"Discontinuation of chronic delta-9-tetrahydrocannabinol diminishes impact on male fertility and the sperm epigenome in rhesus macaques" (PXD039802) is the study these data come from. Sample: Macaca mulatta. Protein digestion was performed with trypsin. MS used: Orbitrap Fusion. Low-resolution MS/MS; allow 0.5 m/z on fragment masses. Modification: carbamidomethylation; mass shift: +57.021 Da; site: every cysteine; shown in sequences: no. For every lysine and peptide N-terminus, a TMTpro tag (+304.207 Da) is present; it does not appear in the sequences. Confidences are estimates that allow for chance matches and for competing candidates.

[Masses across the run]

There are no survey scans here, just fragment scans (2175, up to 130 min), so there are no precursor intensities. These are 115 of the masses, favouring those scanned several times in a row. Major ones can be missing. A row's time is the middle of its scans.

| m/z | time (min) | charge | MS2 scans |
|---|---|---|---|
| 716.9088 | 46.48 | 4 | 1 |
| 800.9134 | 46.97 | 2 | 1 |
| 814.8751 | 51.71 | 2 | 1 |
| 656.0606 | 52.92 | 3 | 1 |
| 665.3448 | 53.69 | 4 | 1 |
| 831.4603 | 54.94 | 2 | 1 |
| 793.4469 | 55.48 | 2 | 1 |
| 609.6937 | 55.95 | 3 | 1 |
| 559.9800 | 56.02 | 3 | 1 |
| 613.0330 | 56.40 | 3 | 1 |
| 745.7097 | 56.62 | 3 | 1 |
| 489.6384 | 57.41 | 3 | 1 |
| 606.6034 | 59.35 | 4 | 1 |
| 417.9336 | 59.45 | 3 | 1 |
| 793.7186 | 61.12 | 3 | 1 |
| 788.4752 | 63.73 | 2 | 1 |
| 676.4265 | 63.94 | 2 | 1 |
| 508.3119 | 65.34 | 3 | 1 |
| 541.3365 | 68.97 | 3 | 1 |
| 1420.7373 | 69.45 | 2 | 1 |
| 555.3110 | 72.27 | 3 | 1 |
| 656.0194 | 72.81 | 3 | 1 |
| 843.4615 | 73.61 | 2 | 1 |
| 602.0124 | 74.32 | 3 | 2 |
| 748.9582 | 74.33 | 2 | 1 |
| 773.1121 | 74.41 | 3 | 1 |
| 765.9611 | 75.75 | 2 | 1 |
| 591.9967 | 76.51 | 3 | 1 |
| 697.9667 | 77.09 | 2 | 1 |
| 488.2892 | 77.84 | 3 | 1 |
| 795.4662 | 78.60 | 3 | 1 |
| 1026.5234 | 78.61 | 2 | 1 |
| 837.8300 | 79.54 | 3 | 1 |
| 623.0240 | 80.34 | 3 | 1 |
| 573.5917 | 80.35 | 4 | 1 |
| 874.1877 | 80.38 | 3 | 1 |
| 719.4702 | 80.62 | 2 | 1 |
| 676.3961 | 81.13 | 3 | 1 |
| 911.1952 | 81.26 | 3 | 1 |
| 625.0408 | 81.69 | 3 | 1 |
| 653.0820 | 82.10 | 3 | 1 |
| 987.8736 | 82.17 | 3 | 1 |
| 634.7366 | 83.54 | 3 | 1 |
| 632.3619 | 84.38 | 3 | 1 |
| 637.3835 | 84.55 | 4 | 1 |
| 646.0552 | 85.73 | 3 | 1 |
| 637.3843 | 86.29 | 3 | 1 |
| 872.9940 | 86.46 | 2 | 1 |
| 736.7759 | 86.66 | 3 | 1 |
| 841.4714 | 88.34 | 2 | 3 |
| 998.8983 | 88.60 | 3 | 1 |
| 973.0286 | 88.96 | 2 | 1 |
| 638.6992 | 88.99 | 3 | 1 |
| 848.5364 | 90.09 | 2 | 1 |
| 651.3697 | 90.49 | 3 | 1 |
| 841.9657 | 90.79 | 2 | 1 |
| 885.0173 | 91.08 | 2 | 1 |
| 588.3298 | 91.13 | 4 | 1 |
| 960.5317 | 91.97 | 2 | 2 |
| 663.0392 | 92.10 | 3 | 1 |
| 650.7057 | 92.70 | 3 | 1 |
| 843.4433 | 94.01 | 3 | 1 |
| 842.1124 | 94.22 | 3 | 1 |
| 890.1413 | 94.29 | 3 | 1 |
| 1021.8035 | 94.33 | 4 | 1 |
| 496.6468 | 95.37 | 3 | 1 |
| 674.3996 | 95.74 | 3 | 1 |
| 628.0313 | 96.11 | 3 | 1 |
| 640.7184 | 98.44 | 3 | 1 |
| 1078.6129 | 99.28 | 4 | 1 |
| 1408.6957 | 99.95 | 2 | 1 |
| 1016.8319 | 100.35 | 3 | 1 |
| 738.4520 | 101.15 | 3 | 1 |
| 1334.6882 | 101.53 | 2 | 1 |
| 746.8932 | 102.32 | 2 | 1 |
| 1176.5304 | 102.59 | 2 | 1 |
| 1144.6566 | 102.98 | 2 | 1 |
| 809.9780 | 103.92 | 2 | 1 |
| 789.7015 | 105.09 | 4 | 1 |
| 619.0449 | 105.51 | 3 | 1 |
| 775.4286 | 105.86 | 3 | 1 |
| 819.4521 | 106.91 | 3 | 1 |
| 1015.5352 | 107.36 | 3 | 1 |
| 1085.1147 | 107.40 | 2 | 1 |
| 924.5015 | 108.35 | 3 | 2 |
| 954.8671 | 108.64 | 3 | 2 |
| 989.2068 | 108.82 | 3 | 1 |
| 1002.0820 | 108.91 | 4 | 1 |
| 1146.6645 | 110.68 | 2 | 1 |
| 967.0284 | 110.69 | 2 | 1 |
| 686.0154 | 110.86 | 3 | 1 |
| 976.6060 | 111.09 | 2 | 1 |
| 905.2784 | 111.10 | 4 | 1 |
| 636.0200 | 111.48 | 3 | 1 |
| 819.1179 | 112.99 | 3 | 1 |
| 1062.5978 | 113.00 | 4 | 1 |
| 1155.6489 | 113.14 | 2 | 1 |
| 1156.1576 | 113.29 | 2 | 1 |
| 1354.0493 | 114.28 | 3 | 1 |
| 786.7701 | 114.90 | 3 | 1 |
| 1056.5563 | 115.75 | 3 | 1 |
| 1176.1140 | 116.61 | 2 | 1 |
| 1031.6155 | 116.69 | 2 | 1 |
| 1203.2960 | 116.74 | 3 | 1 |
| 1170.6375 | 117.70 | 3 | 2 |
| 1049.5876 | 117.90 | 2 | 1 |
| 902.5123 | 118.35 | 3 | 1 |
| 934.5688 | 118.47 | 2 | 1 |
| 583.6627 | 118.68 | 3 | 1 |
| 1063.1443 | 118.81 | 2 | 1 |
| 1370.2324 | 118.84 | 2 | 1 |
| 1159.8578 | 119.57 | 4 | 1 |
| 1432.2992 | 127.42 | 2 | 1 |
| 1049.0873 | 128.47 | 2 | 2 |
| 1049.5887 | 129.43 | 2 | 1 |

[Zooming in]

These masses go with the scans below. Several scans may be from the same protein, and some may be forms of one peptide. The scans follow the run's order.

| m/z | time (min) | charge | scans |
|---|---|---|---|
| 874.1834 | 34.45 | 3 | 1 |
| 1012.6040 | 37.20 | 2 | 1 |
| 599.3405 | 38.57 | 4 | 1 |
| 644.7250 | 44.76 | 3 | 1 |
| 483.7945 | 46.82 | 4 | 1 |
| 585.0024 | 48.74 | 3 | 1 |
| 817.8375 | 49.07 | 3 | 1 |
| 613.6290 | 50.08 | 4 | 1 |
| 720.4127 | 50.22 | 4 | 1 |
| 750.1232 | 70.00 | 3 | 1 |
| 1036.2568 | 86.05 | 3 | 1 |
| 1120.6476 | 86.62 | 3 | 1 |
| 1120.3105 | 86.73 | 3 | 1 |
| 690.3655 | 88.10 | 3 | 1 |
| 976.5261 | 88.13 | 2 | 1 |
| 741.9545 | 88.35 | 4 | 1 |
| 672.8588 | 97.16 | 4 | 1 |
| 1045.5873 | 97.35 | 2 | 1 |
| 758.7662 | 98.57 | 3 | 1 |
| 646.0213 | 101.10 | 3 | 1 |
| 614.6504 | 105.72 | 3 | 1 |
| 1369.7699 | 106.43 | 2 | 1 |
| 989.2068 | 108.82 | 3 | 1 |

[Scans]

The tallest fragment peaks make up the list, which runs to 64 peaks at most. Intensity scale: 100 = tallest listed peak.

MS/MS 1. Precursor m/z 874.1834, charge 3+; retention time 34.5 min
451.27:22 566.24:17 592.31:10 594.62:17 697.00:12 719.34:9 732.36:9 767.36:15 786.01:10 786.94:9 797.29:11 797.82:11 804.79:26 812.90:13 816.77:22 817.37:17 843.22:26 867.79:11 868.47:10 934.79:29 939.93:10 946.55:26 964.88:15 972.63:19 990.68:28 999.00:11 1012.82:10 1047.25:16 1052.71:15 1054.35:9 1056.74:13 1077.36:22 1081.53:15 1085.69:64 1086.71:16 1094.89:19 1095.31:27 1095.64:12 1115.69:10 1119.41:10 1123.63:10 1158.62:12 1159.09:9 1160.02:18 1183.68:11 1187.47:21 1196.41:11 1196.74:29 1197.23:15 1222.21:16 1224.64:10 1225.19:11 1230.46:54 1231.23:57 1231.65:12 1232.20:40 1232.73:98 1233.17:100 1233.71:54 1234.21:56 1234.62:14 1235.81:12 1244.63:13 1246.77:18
Top hit: QKGQHYSGQKDK
Confidence: probable
Lower-ranked matches: n/a
Explained peaks: 451.27 (y1), 566.24 (y2), 1183.68 (y5), 786.01 (y8²⁺), 1094.89 (y11²⁺), 594.62 (b5²⁺), 719.34 (b7²⁺), 1085.69 (b11²⁺), 868.47 (parent-H2O³⁺)

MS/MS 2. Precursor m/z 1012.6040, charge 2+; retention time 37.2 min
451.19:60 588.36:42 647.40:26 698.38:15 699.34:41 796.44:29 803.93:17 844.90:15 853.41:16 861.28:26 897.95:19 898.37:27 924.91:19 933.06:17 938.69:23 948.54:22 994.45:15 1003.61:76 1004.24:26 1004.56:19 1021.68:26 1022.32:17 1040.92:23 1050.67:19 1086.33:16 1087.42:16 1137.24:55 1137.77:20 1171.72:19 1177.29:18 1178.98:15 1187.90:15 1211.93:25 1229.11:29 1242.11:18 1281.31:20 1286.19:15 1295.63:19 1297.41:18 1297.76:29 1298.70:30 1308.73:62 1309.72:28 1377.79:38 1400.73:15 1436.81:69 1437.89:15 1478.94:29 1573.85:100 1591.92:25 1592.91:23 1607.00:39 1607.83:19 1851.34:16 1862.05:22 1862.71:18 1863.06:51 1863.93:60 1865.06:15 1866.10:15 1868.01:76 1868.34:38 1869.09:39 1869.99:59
Top hit: LQTSLRPAHQHK
Confidence: secure
Lower-ranked matches: n/a
Explained peaks: 451.19 (y1), 588.36 (y2), 853.41 (y4), 1021.68 (y6), 1377.79 (y9), 1478.94 (y10), 1607.00 (y11), 803.93 (y11²⁺), 647.40 (b3), 1171.72 (b8), 1308.73 (b9), 1436.81 (b10), 1573.85 (b11), 698.38 (y3-H2O), 1309.72 (b9 isotope), 1437.89 (b10 isotope), 1607.83 (y11 isotope)

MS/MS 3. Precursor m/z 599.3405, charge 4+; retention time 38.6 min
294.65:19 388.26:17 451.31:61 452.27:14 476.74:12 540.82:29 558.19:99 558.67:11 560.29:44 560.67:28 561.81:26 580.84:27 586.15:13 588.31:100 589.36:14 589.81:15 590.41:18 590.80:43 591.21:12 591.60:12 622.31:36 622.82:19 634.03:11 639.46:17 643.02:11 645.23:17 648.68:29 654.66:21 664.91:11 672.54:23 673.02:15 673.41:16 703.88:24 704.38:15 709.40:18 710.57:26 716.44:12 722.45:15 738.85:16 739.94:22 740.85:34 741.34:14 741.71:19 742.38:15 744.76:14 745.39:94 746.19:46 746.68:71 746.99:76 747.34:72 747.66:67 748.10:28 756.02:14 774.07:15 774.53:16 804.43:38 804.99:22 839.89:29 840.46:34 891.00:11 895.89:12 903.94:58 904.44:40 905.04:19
Top hit: KSQQYYSNAQHK
Confidence: secure
Lower-ranked matches: n/a
Explained peaks: 451.31 (y1), 588.31 (y2), 716.44 (y3), 540.82 (b4²⁺), 622.31 (b5²⁺), 703.88 (b6²⁺), 747.34 (b7²⁺), 804.43 (b8²⁺), 839.89 (b9²⁺), 903.94 (b10²⁺), 452.27 (y1 isotope), 589.36 (y2 isotope)

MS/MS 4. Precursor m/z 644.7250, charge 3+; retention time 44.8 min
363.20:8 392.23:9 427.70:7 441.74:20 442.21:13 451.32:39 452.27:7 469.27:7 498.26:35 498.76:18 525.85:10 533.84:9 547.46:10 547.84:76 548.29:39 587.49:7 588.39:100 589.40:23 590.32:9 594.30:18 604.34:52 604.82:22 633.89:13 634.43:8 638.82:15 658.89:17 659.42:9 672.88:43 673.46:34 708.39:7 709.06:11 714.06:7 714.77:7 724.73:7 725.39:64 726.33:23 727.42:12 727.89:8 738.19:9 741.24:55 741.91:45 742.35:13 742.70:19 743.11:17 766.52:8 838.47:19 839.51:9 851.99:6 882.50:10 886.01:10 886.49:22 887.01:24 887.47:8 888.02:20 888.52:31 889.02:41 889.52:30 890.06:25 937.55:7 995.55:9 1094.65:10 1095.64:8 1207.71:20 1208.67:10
Top hit: GHFHVIVIHHK
Confidence: secure
Lower-ranked matches: n/a
Explained peaks: 451.32 (y1), 588.39 (y2), 725.39 (y3), 363.20 (y3²⁺), 838.47 (y4), 937.55 (y5), 469.27 (y5²⁺), 525.85 (y6²⁺), 392.23 (b4²⁺), 882.50 (b5), 441.74 (b5²⁺), 995.55 (b6), 498.26 (b6²⁺), 1094.65 (b7), 547.84 (b7²⁺), 1207.71 (b8), 604.34 (b8²⁺), 672.88 (b9²⁺), 741.24 (b10²⁺), 638.82 (parent-H2O³⁺), 452.27 (y1 isotope), 589.40 (y2 isotope), 726.33 (y3 isotope), 839.51 (y4 isotope), 1095.64 (b7 isotope), 1208.67 (b8 isotope)

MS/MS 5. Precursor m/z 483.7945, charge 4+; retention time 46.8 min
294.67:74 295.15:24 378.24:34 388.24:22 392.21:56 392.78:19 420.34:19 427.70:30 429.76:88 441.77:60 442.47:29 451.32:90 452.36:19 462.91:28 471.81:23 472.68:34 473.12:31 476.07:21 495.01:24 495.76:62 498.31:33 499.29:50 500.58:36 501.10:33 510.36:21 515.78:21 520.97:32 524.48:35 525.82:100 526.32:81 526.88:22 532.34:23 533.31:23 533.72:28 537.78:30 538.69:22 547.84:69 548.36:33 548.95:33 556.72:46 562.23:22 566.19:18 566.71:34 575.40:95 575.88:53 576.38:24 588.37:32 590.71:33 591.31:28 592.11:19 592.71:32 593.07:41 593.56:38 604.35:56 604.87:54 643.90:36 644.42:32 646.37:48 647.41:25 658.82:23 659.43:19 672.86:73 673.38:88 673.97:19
Same neutral mass as scan 4, at another charge, but 2 min later. Recurring here: scan 4's b5²⁺, b6²⁺, b7²⁺, b8²⁺, b9²⁺, y1, y2 and y6²⁺.
Top hit: GHFHVIVIHHK
Confidence: secure
Lower-ranked matches: n/a
Explained peaks: 451.32 (y1), 588.37 (y2), 525.82 (y6²⁺), 575.40 (y7²⁺), 643.90 (y8²⁺), 499.29 (b2), 646.37 (b3), 441.77 (b5²⁺), 498.31 (b6²⁺), 547.84 (b7²⁺), 604.35 (b8²⁺), 672.86 (b9²⁺), 452.36 (y1 isotope), 647.41 (b3 isotope)

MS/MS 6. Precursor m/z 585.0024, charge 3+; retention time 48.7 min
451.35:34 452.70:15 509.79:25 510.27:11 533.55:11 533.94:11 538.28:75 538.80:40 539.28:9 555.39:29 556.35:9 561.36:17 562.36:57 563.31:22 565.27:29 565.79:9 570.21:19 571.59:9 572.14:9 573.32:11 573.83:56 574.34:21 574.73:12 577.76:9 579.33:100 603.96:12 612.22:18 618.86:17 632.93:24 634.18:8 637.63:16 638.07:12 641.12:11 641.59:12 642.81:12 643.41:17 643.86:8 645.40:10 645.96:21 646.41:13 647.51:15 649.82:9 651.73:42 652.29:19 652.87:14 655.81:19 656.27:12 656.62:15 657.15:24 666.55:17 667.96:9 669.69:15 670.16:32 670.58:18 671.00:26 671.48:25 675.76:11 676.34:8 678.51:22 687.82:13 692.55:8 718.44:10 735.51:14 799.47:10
Top hit: LHYGENGVQK
Confidence: secure
Lower-ranked matches: n/a
Explained peaks: 451.35 (y1), 678.51 (y3), 735.51 (y4), 555.39 (b2), 538.28 (b7²⁺), 651.73 (b9²⁺), 556.35 (b2 isotope)

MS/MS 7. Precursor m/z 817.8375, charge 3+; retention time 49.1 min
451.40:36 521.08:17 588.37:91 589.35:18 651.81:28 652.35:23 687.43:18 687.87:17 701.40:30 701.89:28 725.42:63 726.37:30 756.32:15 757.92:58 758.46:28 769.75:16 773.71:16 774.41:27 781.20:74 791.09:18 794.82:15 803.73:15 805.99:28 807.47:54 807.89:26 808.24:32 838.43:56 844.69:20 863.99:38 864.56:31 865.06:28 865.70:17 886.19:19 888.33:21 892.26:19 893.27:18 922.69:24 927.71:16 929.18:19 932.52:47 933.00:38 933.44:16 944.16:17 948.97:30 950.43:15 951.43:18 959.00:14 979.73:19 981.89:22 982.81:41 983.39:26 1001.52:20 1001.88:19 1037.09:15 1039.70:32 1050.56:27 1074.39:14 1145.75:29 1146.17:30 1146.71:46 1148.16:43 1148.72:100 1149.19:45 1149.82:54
Relative to scan 4, this peptide measures about 519.34 Da heavier. Shared peaks include that scan's y1, y2, y3 and y4. Shifted by that mass, divided by the ion's charge: that scan's b4²⁺ to 651.81 (b6²⁺ here), b5²⁺ to 701.40 (b7²⁺ here), b6²⁺ to 757.92 (b8²⁺ here), b7²⁺ to 807.47 (b9²⁺ here), b8²⁺ to 863.99 (b10²⁺ here).
Top hit: SKGHFHVIVIHHK
Confidence: secure
Lower-ranked matches: n/a
Explained peaks: 451.40 (y1), 588.37 (y2), 725.42 (y3), 838.43 (y4), 1050.56 (y6), 651.81 (b6²⁺), 701.40 (b7²⁺), 757.92 (b8²⁺), 807.47 (b9²⁺), 863.99 (b10²⁺), 932.52 (b11²⁺), 1001.52 (b4-NH3 or b12²⁺), 589.35 (y2 isotope), 726.37 (y3 isotope)

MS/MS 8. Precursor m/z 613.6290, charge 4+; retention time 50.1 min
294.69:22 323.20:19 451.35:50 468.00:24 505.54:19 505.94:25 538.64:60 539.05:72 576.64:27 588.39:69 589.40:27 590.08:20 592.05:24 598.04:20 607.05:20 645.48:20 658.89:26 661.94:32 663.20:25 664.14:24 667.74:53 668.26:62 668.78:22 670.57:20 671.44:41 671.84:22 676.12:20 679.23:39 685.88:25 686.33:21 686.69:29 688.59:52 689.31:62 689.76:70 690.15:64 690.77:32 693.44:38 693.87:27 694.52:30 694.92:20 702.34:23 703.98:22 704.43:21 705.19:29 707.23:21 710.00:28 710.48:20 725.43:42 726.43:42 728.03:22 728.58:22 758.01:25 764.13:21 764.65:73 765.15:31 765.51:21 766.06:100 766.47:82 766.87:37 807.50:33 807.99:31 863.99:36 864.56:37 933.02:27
Same neutral mass as scan 7, at another charge. Shared peaks include that scan's b8²⁺, b9²⁺, b10²⁺, y1, y2 and y3.
Top hit: SKGHFHVIVIHHK
Confidence: secure
Lower-ranked matches: n/a
Explained peaks: 451.35 (y1), 588.39 (y2), 725.43 (y3), 758.01 (b8²⁺), 807.50 (b9²⁺), 863.99 (b10²⁺), 933.02 (b11²⁺), 589.40 (y2 isotope)

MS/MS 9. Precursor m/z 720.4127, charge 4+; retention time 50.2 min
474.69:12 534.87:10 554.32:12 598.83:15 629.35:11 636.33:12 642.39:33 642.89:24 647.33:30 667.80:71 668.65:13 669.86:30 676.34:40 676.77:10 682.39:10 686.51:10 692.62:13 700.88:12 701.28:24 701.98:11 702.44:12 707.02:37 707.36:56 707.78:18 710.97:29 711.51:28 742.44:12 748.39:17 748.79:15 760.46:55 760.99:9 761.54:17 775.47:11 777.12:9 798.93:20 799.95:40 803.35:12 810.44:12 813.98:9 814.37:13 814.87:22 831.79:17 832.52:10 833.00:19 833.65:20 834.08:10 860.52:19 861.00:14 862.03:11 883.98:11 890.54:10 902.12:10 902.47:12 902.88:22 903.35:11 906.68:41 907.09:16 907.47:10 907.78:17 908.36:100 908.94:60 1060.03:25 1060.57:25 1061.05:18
Top hit: QITIPSQEQEHSQKANK
Confidence: secure
Lower-ranked matches: n/a
Explained peaks: 636.33 (y3), 642.39 (y6²⁺), 775.47 (y8²⁺), 1060.03 (y13²⁺), 707.36 (y13³⁺), 647.33 (b3), 760.46 (b4), 629.35 (b3-H2O)

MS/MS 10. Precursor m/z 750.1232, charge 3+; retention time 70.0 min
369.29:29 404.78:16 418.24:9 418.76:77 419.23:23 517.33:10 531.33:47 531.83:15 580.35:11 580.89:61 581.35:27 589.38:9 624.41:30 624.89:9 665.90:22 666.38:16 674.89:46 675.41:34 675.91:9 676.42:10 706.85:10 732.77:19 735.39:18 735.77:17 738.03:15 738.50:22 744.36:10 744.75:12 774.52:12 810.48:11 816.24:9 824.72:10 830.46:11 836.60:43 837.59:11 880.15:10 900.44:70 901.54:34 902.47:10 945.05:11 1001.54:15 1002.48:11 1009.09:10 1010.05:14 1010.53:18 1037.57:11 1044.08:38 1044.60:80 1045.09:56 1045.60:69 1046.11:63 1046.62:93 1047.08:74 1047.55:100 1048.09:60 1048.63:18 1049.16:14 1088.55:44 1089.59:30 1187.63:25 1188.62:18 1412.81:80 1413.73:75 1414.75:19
Top hit: KVPQVSTPTLVEVSR
Confidence: secure
Lower-ranked matches: n/a
Explained peaks: 589.38 (y5), 900.44 (y8), 1001.54 (y9), 1088.55 (y10), 1187.63 (y11), 1412.81 (y13), 706.85 (y13²⁺), 369.29 (b1²⁺), 836.60 (b2), 418.76 (b2²⁺), 531.33 (b4²⁺), 580.89 (b5²⁺), 624.41 (b6²⁺), 674.89 (b7²⁺), 830.46 (b10²⁺), 880.15 (b11²⁺), 945.05 (b12²⁺), 1037.57 (b14²⁺), 1044.60 (b4-NH3), 665.90 (b7-H2O²⁺), 744.36 (parent-H2O³⁺), 837.59 (b2 isotope), 901.54 (y8 isotope), 1002.48 (y9 isotope), 1089.59 (y10 isotope), 1188.62 (y11 isotope), 1413.73 (y13 isotope)

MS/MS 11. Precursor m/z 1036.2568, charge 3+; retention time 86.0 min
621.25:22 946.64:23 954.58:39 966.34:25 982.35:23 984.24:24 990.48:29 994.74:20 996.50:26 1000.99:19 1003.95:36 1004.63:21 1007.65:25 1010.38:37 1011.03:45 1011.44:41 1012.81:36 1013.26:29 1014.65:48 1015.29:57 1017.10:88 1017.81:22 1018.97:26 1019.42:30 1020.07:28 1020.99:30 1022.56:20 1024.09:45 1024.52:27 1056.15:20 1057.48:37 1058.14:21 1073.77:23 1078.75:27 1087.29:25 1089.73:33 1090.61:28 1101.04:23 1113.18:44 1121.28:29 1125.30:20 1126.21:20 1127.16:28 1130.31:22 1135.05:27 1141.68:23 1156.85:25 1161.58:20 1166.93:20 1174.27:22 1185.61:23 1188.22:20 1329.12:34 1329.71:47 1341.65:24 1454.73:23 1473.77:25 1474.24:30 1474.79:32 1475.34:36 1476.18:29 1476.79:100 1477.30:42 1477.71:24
Top hit: TQGGSQTNYVLQTEELVAKK
Confidence: uncertain
Lower-ranked matches: n/a
Explained peaks: 954.58 (y3), 1166.93 (y5), 1015.29 (y12²⁺), 1329.12 (b19²⁺)

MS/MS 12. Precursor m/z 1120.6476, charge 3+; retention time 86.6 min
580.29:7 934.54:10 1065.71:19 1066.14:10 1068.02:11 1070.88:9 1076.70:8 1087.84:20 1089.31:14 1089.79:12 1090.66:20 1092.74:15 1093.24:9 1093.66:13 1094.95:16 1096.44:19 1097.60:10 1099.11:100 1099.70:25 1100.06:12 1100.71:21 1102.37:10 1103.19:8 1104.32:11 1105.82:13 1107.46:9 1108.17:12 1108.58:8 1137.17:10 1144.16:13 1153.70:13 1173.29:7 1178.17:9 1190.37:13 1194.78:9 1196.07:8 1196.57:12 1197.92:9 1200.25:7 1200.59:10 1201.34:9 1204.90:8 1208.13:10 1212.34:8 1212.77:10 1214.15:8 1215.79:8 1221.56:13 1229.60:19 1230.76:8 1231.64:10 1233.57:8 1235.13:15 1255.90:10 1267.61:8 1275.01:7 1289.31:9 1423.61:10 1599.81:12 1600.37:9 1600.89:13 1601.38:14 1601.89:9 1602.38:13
Top hit: ATKEQLKGVM[Oxidation]DNFAAFVEK as its M+1 isotope
Confidence: uncertain
Lower-ranked matches: n/a
Explained peaks: 580.29 (y2), 1229.60 (y8), 934.54 (b9²⁺), 1065.71 (b11²⁺), 1196.57 (b13²⁺), 1231.64 (b14²⁺), 1267.61 (b15²⁺), 1230.76 (y8 isotope)

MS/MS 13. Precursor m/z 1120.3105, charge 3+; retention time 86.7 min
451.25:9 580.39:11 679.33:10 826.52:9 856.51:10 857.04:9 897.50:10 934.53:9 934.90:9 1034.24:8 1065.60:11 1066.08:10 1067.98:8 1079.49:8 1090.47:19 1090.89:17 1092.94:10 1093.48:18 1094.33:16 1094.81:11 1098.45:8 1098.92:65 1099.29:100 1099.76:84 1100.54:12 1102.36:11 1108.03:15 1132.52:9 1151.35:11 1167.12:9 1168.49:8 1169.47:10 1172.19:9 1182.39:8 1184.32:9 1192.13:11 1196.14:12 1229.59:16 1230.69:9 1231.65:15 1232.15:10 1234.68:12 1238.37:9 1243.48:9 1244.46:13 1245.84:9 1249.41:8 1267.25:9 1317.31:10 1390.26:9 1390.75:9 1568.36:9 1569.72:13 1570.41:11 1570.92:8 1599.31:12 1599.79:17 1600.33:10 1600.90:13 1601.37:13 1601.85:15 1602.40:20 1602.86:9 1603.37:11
Top hit: ATKEQLKGVM[Oxidation]DNFAAFVEK
Confidence: probable
Lower-ranked matches: n/a
Explained peaks: 451.25 (y1), 580.39 (y2), 679.33 (y3), 826.52 (y4), 897.50 (y5), 1229.59 (y8), 856.51 (b7²⁺), 934.53 (b9²⁺), 1065.60 (b11²⁺), 1196.14 (b13²⁺), 1231.65 (b14²⁺), 1267.25 (b15²⁺), 1390.75 (b17²⁺), 1230.69 (y8 isotope)

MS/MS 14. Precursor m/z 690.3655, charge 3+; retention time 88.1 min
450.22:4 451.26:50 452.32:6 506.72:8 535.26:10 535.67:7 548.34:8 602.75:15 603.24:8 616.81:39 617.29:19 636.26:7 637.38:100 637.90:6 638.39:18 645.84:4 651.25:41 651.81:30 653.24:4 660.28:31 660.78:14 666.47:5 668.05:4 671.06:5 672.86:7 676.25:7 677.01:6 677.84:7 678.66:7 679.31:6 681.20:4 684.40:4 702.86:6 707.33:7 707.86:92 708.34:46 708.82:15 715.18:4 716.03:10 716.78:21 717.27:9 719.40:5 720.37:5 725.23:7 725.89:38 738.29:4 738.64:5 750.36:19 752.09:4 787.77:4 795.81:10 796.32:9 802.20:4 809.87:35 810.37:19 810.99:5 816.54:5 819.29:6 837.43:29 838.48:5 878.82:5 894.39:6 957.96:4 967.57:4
Top hit: FHMYEGYSLWK
Confidence: secure
Lower-ranked matches: n/a
Explained peaks: 451.26 (y1), 637.38 (y2), 750.36 (y3), 837.43 (y4), 535.26 (b6²⁺), 616.81 (b7²⁺), 660.28 (b8²⁺), 716.78 (b9²⁺), 810.37 (b10²⁺), 651.25 (b8-H2O²⁺), 707.86 (b9-H2O²⁺), 838.48 (y4 isotope)

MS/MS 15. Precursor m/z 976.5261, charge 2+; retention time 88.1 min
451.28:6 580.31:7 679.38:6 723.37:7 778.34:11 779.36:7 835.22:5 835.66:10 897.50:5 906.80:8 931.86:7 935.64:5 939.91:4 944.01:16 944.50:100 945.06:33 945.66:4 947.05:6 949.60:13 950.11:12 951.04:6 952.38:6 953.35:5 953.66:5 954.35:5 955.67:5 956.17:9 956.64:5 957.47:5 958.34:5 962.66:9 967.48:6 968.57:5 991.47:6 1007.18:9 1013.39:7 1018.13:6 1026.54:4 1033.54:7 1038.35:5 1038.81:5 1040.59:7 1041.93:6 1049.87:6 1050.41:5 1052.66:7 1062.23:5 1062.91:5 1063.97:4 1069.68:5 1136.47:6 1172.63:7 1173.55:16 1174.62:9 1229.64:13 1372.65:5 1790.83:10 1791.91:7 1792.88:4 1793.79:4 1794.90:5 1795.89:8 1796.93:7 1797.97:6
Compared with scan 13, the neutral mass is about 1406.87 Da lighter. The peaks in common include that scan's y1, y3, y5 and y8.
Top hit: GVM[Oxidation]DNFAAFVEK
Confidence: probable
Lower-ranked matches: n/a
Explained peaks: 451.28 (y1), 679.38 (y3), 897.50 (y5), 1229.64 (y8), 723.37 (b4), 1372.65 (b10), 1038.35 (b7-NH3)

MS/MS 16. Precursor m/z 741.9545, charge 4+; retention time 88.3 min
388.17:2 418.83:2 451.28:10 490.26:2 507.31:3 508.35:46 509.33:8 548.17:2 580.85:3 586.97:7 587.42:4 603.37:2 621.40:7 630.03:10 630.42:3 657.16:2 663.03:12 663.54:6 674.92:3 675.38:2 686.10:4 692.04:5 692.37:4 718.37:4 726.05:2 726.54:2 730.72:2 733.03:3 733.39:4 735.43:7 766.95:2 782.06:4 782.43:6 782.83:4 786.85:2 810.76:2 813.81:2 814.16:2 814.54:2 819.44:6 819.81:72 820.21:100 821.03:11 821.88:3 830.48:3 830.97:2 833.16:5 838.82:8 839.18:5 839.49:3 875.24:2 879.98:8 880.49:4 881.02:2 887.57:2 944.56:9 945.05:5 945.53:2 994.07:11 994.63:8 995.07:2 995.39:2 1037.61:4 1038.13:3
Compared with scan 10, the neutral mass is about 716.44 Da heavier. The peaks in common include scan 10's b10²⁺, b11²⁺, b12²⁺ and b14²⁺.
Top hit: KVPQVSTPTLVEVSRNLGK
Confidence: secure
Lower-ranked matches: n/a
Explained peaks: 451.28 (y1), 508.35 (y2), 621.40 (y3), 735.43 (y4), 830.48 (b10²⁺), 879.98 (b11²⁺), 944.56 (b12²⁺), 994.07 (b13²⁺), 1037.61 (b14²⁺), 820.21 (b17³⁺), 838.82 (b18³⁺), 509.33 (y2 isotope)

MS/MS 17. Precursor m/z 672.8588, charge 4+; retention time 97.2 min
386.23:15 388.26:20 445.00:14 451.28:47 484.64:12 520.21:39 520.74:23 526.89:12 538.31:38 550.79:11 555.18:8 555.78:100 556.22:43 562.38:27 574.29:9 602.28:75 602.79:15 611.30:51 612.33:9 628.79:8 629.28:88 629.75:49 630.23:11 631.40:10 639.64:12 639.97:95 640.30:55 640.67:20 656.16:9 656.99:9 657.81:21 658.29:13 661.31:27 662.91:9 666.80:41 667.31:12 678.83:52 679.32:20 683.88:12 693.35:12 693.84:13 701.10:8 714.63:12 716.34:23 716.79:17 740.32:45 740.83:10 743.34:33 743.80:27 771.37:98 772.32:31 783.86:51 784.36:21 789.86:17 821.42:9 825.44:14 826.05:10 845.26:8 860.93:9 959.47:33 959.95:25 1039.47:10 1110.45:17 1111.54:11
Top hit: GVMDNFAAFVEKCCK
Confidence: secure
Lower-ranked matches: n/a
Explained peaks: 451.28 (y1), 611.30 (y2), 771.37 (y3), 602.28 (y4²⁺), 666.80 (y5²⁺), 789.86 (y7²⁺), 825.44 (y8²⁺), 860.93 (y9²⁺), 821.42 (b5), 520.21 (b7²⁺), 1110.45 (b8), 555.78 (b8²⁺), 629.28 (b9²⁺), 678.83 (b10²⁺), 743.34 (b11²⁺), 959.47 (b12²⁺), 574.29 (b3-H2O or y9³⁺), 1039.47 (b7 or b13²⁺), 612.33 (y2 isotope), 772.32 (y3 isotope), 1111.54 (b8 isotope)

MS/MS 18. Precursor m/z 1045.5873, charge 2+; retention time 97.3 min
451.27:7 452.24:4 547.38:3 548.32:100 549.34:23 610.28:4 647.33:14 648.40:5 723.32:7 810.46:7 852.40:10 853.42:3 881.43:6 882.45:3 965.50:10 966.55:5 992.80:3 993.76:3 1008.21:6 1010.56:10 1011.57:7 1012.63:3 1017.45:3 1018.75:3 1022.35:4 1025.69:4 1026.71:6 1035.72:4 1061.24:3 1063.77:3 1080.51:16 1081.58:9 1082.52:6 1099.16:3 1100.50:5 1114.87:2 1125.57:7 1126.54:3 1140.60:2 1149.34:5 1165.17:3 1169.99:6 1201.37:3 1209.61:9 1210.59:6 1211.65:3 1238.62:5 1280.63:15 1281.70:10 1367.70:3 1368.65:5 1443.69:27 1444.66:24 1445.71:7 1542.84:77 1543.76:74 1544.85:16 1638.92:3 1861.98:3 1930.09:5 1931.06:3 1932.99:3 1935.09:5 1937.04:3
Top hit: FSALELDEAYVPK
Confidence: secure
Lower-ranked matches: n/a
Explained peaks: 451.27 (y1), 548.32 (y2), 647.33 (y3), 810.46 (y4), 881.43 (y5), 1010.56 (y6), 1125.57 (y7), 1238.62 (y8), 1367.70 (y9), 1638.92 (y12), 452.24 (b1), 610.28 (b3), 723.32 (b4), 852.40 (b5), 965.50 (b6), 1080.51 (b7), 1209.61 (b8), 1280.63 (b9), 1443.69 (b10), 1542.84 (b11), 549.34 (y2 isotope), 648.40 (y3 isotope), 853.42 (b5 isotope), 882.45 (y5 isotope), 966.55 (b6 isotope), 1011.57 (y6 isotope), 1081.58 (b7 isotope), 1126.54 (y7 isotope), 1210.59 (b8 isotope), 1281.70 (b9 isotope), 1444.66 (b10 isotope), 1543.76 (b11 isotope)

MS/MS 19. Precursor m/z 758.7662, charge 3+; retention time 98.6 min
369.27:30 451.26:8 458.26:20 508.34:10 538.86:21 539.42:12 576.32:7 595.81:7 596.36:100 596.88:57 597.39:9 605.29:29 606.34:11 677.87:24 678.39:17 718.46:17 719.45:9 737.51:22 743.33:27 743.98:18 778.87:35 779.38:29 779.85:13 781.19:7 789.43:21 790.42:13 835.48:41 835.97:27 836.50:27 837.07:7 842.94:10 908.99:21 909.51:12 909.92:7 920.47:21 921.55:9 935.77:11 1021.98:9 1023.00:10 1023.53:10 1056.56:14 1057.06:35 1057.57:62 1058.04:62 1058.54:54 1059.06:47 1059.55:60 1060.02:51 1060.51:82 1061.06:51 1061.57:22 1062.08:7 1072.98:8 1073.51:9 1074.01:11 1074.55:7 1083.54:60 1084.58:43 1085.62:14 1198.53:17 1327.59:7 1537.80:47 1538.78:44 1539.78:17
Top hit: KPLEDYMALFPSVR
Confidence: secure
Lower-ranked matches: n/a
Explained peaks: 458.26 (y4), 605.29 (y5), 718.46 (y6), 789.43 (y7), 920.47 (y8), 1083.54 (y9), 1198.53 (y10), 1327.59 (y11), 1537.80 (y13), 737.51 (b1), 369.27 (b1²⁺), 538.86 (b4²⁺), 596.36 (b5²⁺), 677.87 (b6²⁺), 743.33 (b7²⁺), 778.87 (b8²⁺), 835.48 (b9²⁺), 908.99 (b10²⁺), 606.34 (y5 isotope), 719.45 (y6 isotope), 790.42 (y7 isotope), 921.55 (y8 isotope), 1084.58 (y9 isotope), 1538.78 (y13 isotope)

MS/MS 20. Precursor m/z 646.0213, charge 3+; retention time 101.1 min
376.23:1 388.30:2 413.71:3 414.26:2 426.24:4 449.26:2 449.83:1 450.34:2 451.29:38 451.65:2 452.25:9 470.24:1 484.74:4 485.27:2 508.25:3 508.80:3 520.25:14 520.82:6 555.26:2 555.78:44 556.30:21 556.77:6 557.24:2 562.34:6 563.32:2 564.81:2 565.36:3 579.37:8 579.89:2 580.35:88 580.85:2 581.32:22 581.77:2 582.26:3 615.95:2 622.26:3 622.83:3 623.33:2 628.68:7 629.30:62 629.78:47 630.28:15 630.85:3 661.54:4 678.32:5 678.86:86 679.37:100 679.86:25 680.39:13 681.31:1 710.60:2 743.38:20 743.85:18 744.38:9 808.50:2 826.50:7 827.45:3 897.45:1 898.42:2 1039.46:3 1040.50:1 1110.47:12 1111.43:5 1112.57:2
Relative to scan 17, the neutral mass is about 752.36 Da lighter. The peaks in common include that scan's b7²⁺, b8, b8²⁺, b9²⁺, b10²⁺, b11²⁺ and y1. Shifted by that mass, divided by the ion's charge: scan 17's y7²⁺ to 413.71 (y4²⁺ here).
Top hit: GVMDNFAAFVEK
Confidence: secure
Lower-ranked matches: n/a
Explained peaks: 451.29 (y1), 580.35 (y2), 679.37 (y3), 826.50 (y4), 413.71 (y4²⁺), 1039.46 (b7), 520.25 (b7²⁺), 1110.47 (b8), 555.78 (b8²⁺), 629.30 (b9²⁺), 678.86 (b10²⁺), 743.38 (b11²⁺), 562.34 (y2-H2O), 563.32 (y2-H2O isotope), 827.45 (y4 isotope), 1040.50 (b7 isotope), 1111.43 (b8 isotope)

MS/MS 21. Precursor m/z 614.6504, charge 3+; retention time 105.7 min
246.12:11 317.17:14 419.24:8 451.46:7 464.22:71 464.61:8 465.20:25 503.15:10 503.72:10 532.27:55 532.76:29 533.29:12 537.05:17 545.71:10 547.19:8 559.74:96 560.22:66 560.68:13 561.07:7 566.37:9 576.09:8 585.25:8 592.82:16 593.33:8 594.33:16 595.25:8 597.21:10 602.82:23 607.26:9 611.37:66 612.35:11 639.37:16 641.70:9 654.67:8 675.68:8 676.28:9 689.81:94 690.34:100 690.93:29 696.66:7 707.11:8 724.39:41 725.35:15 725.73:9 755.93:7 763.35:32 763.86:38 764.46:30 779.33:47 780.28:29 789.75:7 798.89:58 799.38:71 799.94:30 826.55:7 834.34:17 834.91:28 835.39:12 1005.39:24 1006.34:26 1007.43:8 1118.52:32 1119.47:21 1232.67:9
Top hit: CNISHFSDIFAAR
Confidence: secure
Lower-ranked matches: n/a
Explained peaks: 246.12 (y2), 317.17 (y3), 464.22 (y4), 690.34 (b9²⁺), 763.86 (b10²⁺), 799.38 (b11²⁺), 834.91 (b12²⁺), 789.75 (b11-H2O²⁺), 532.27 (y9²⁺ or b6²⁺), 576.09 (y10²⁺ or b7²⁺), 779.33 (y7 or b4)

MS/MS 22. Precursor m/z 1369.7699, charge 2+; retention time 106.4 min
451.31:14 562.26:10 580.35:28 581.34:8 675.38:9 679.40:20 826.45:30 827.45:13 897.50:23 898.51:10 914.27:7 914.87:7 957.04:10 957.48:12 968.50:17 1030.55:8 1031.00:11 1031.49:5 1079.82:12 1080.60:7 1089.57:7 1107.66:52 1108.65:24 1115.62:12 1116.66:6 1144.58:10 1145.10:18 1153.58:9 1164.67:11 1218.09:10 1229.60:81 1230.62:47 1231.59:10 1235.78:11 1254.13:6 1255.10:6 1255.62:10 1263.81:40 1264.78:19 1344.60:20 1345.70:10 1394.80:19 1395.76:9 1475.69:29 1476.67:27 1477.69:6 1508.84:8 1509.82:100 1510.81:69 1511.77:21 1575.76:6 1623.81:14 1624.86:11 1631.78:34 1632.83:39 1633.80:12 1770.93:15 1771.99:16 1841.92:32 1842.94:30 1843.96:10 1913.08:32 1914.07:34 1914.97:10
Compared with scan 20, the neutral mass is about 802.48 Da heavier. The peaks in common include that scan's y1, y2, y3 and y4. Shifted by that mass, divided by the ion's charge: scan 20's b7 to 1841.92 (b11 here), b8 to 1913.08 (b12 here), b8²⁺ to 957.04 (b12²⁺ here), b9²⁺ to 1030.55 (b13²⁺ here).
Top hit: EQLKGVMDNFAAFVEK
Confidence: secure
Lower-ranked matches: n/a
Explained peaks: 451.31 (y1), 580.35 (y2), 679.40 (y3), 826.45 (y4), 897.50 (y5), 968.50 (y6), 1115.62 (y7), 1229.60 (y8), 1344.60 (y9), 1475.69 (y10), 1631.78 (y12), 1153.58 (y15²⁺), 562.26 (b2), 675.38 (b3), 1107.66 (b4), 1164.67 (b5), 1263.81 (b6), 1394.80 (b7), 1509.82 (b8), 1623.81 (b9), 1770.93 (b10), 1841.92 (b11), 1913.08 (b12), 957.04 (b12²⁺), 1030.55 (b13²⁺), 1089.57 (b4-H2O), 1235.78 (a6), 581.34 (y2 isotope), 827.45 (y4 isotope), 898.51 (y5 isotope), 1108.65 (b4 isotope), 1116.66 (y7 isotope), 1230.62 (y8 isotope), 1264.78 (b6 isotope), 1345.70 (y9 isotope), 1395.76 (b7 isotope), 1476.67 (y10 isotope), 1510.81 (b8 isotope), 1624.86 (b9 isotope), 1632.83 (y12 isotope), 1771.99 (b10 isotope), 1842.94 (b11 isotope), 1914.07 (b12 isotope)

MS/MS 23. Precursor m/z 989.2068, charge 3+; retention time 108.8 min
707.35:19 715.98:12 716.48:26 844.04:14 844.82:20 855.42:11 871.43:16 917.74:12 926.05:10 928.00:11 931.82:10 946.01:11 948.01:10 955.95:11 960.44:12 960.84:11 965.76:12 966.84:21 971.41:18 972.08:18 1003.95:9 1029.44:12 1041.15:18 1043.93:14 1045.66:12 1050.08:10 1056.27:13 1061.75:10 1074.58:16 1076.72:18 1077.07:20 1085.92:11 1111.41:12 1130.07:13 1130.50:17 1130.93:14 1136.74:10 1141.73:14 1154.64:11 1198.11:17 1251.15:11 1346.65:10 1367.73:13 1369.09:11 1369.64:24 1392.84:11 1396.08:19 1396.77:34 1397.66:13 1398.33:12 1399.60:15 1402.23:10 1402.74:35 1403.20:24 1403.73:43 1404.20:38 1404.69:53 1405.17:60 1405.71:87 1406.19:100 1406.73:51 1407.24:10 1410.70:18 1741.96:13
Top hit: CELFEQLGEYKFQNALLVR
Confidence: probable
Lower-ranked matches: n/a
Explained peaks: 960.44 (y8), 1392.84 (y9), 1741.96 (y12), 871.43 (y12²⁺), 928.00 (y13²⁺), 1130.50 (y16²⁺), 1251.15 (y18²⁺), 707.35 (b3), 1111.41 (b6), 1410.70 (b9), 1003.95 (b11²⁺), 1077.07 (b12²⁺), 1198.11 (b14²⁺), 1346.65 (b17²⁺)

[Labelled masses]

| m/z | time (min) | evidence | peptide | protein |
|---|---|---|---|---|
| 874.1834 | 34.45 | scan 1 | QKGQHYSGQKDK | Semenogelin II (A0A5F8AN13) |
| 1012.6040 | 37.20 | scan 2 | LQTSLRPAHQHK | Semenogelin II (A0A5F8AN13) |
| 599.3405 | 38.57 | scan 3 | KSQQYYSNAQHK | Semenogelin II (A0A5F8AN13) |
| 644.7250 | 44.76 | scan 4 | GHFHVIVIHHK | Semenogelin II (A0A5F8AN13) |
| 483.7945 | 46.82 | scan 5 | GHFHVIVIHHK | Semenogelin II (A0A5F8AN13) |
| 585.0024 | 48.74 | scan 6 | LHYGENGVQK | Semenogelin II (A0A5F8AN13) |
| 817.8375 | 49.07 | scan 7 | SKGHFHVIVIHHK | Semenogelin II (A0A5F8AN13) |
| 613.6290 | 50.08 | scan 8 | SKGHFHVIVIHHK | Semenogelin II (A0A5F8AN13) |
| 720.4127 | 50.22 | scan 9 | QITIPSQEQEHSQKANK | Semenogelin II (A0A5F8AN13) |
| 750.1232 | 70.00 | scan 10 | KVPQVSTPTLVEVSR | ALB |
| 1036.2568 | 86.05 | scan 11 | TQGGSQTNYVLQTEELVAKK (uncertain) | Semenogelin II (A0A5F8AN13), if the peptide is right |
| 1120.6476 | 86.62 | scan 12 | ATKEQLKGVM[Oxidation]DNFAAFVEK as its M+1 isotope (uncertain) | ALB, if the peptide is right |
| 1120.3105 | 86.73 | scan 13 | ATKEQLKGVM[Oxidation]DNFAAFVEK | ALB |
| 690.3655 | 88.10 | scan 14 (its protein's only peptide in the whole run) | FHMYEGYSLWK | PNP (rests on one peptide) |
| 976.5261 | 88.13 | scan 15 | GVM[Oxidation]DNFAAFVEK | ALB |
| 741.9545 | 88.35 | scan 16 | KVPQVSTPTLVEVSRNLGK | ALB |
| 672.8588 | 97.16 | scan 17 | GVMDNFAAFVEKCCK | ALB |
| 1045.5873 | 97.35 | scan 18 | FSALELDEAYVPK | ALB |
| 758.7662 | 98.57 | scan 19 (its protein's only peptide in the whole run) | KPLEDYMALFPSVR | GALNT10 (rests on one peptide) |
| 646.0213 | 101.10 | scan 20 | GVMDNFAAFVEK | ALB |
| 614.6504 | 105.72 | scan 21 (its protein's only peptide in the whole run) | CNISHFSDIFAAR | RERE (rests on one peptide) |
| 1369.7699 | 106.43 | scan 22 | EQLKGVMDNFAAFVEK | ALB |
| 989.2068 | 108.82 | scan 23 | CELFEQLGEYKFQNALLVR | ALB |

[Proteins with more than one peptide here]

- Scans 1, 2, 3, 4, 5, 6, 7, 8 and 9: 7 peptides of Semenogelin II (A0A5F8AN13). These scans cover residues 37-48, 75-86, 113-125, 228-239, 292-301 and 563-579 of its 756 residues. Scan 11 may belong here too.
- Scans 10, 13, 15, 16, 17, 18, 20, 22 and 23: 8 peptides of Albumin (ALB, Q28522). These scans cover residues 408-426, 430-448, 504-516 and 555-576 of its 600 residues. Scan 12 may belong here too.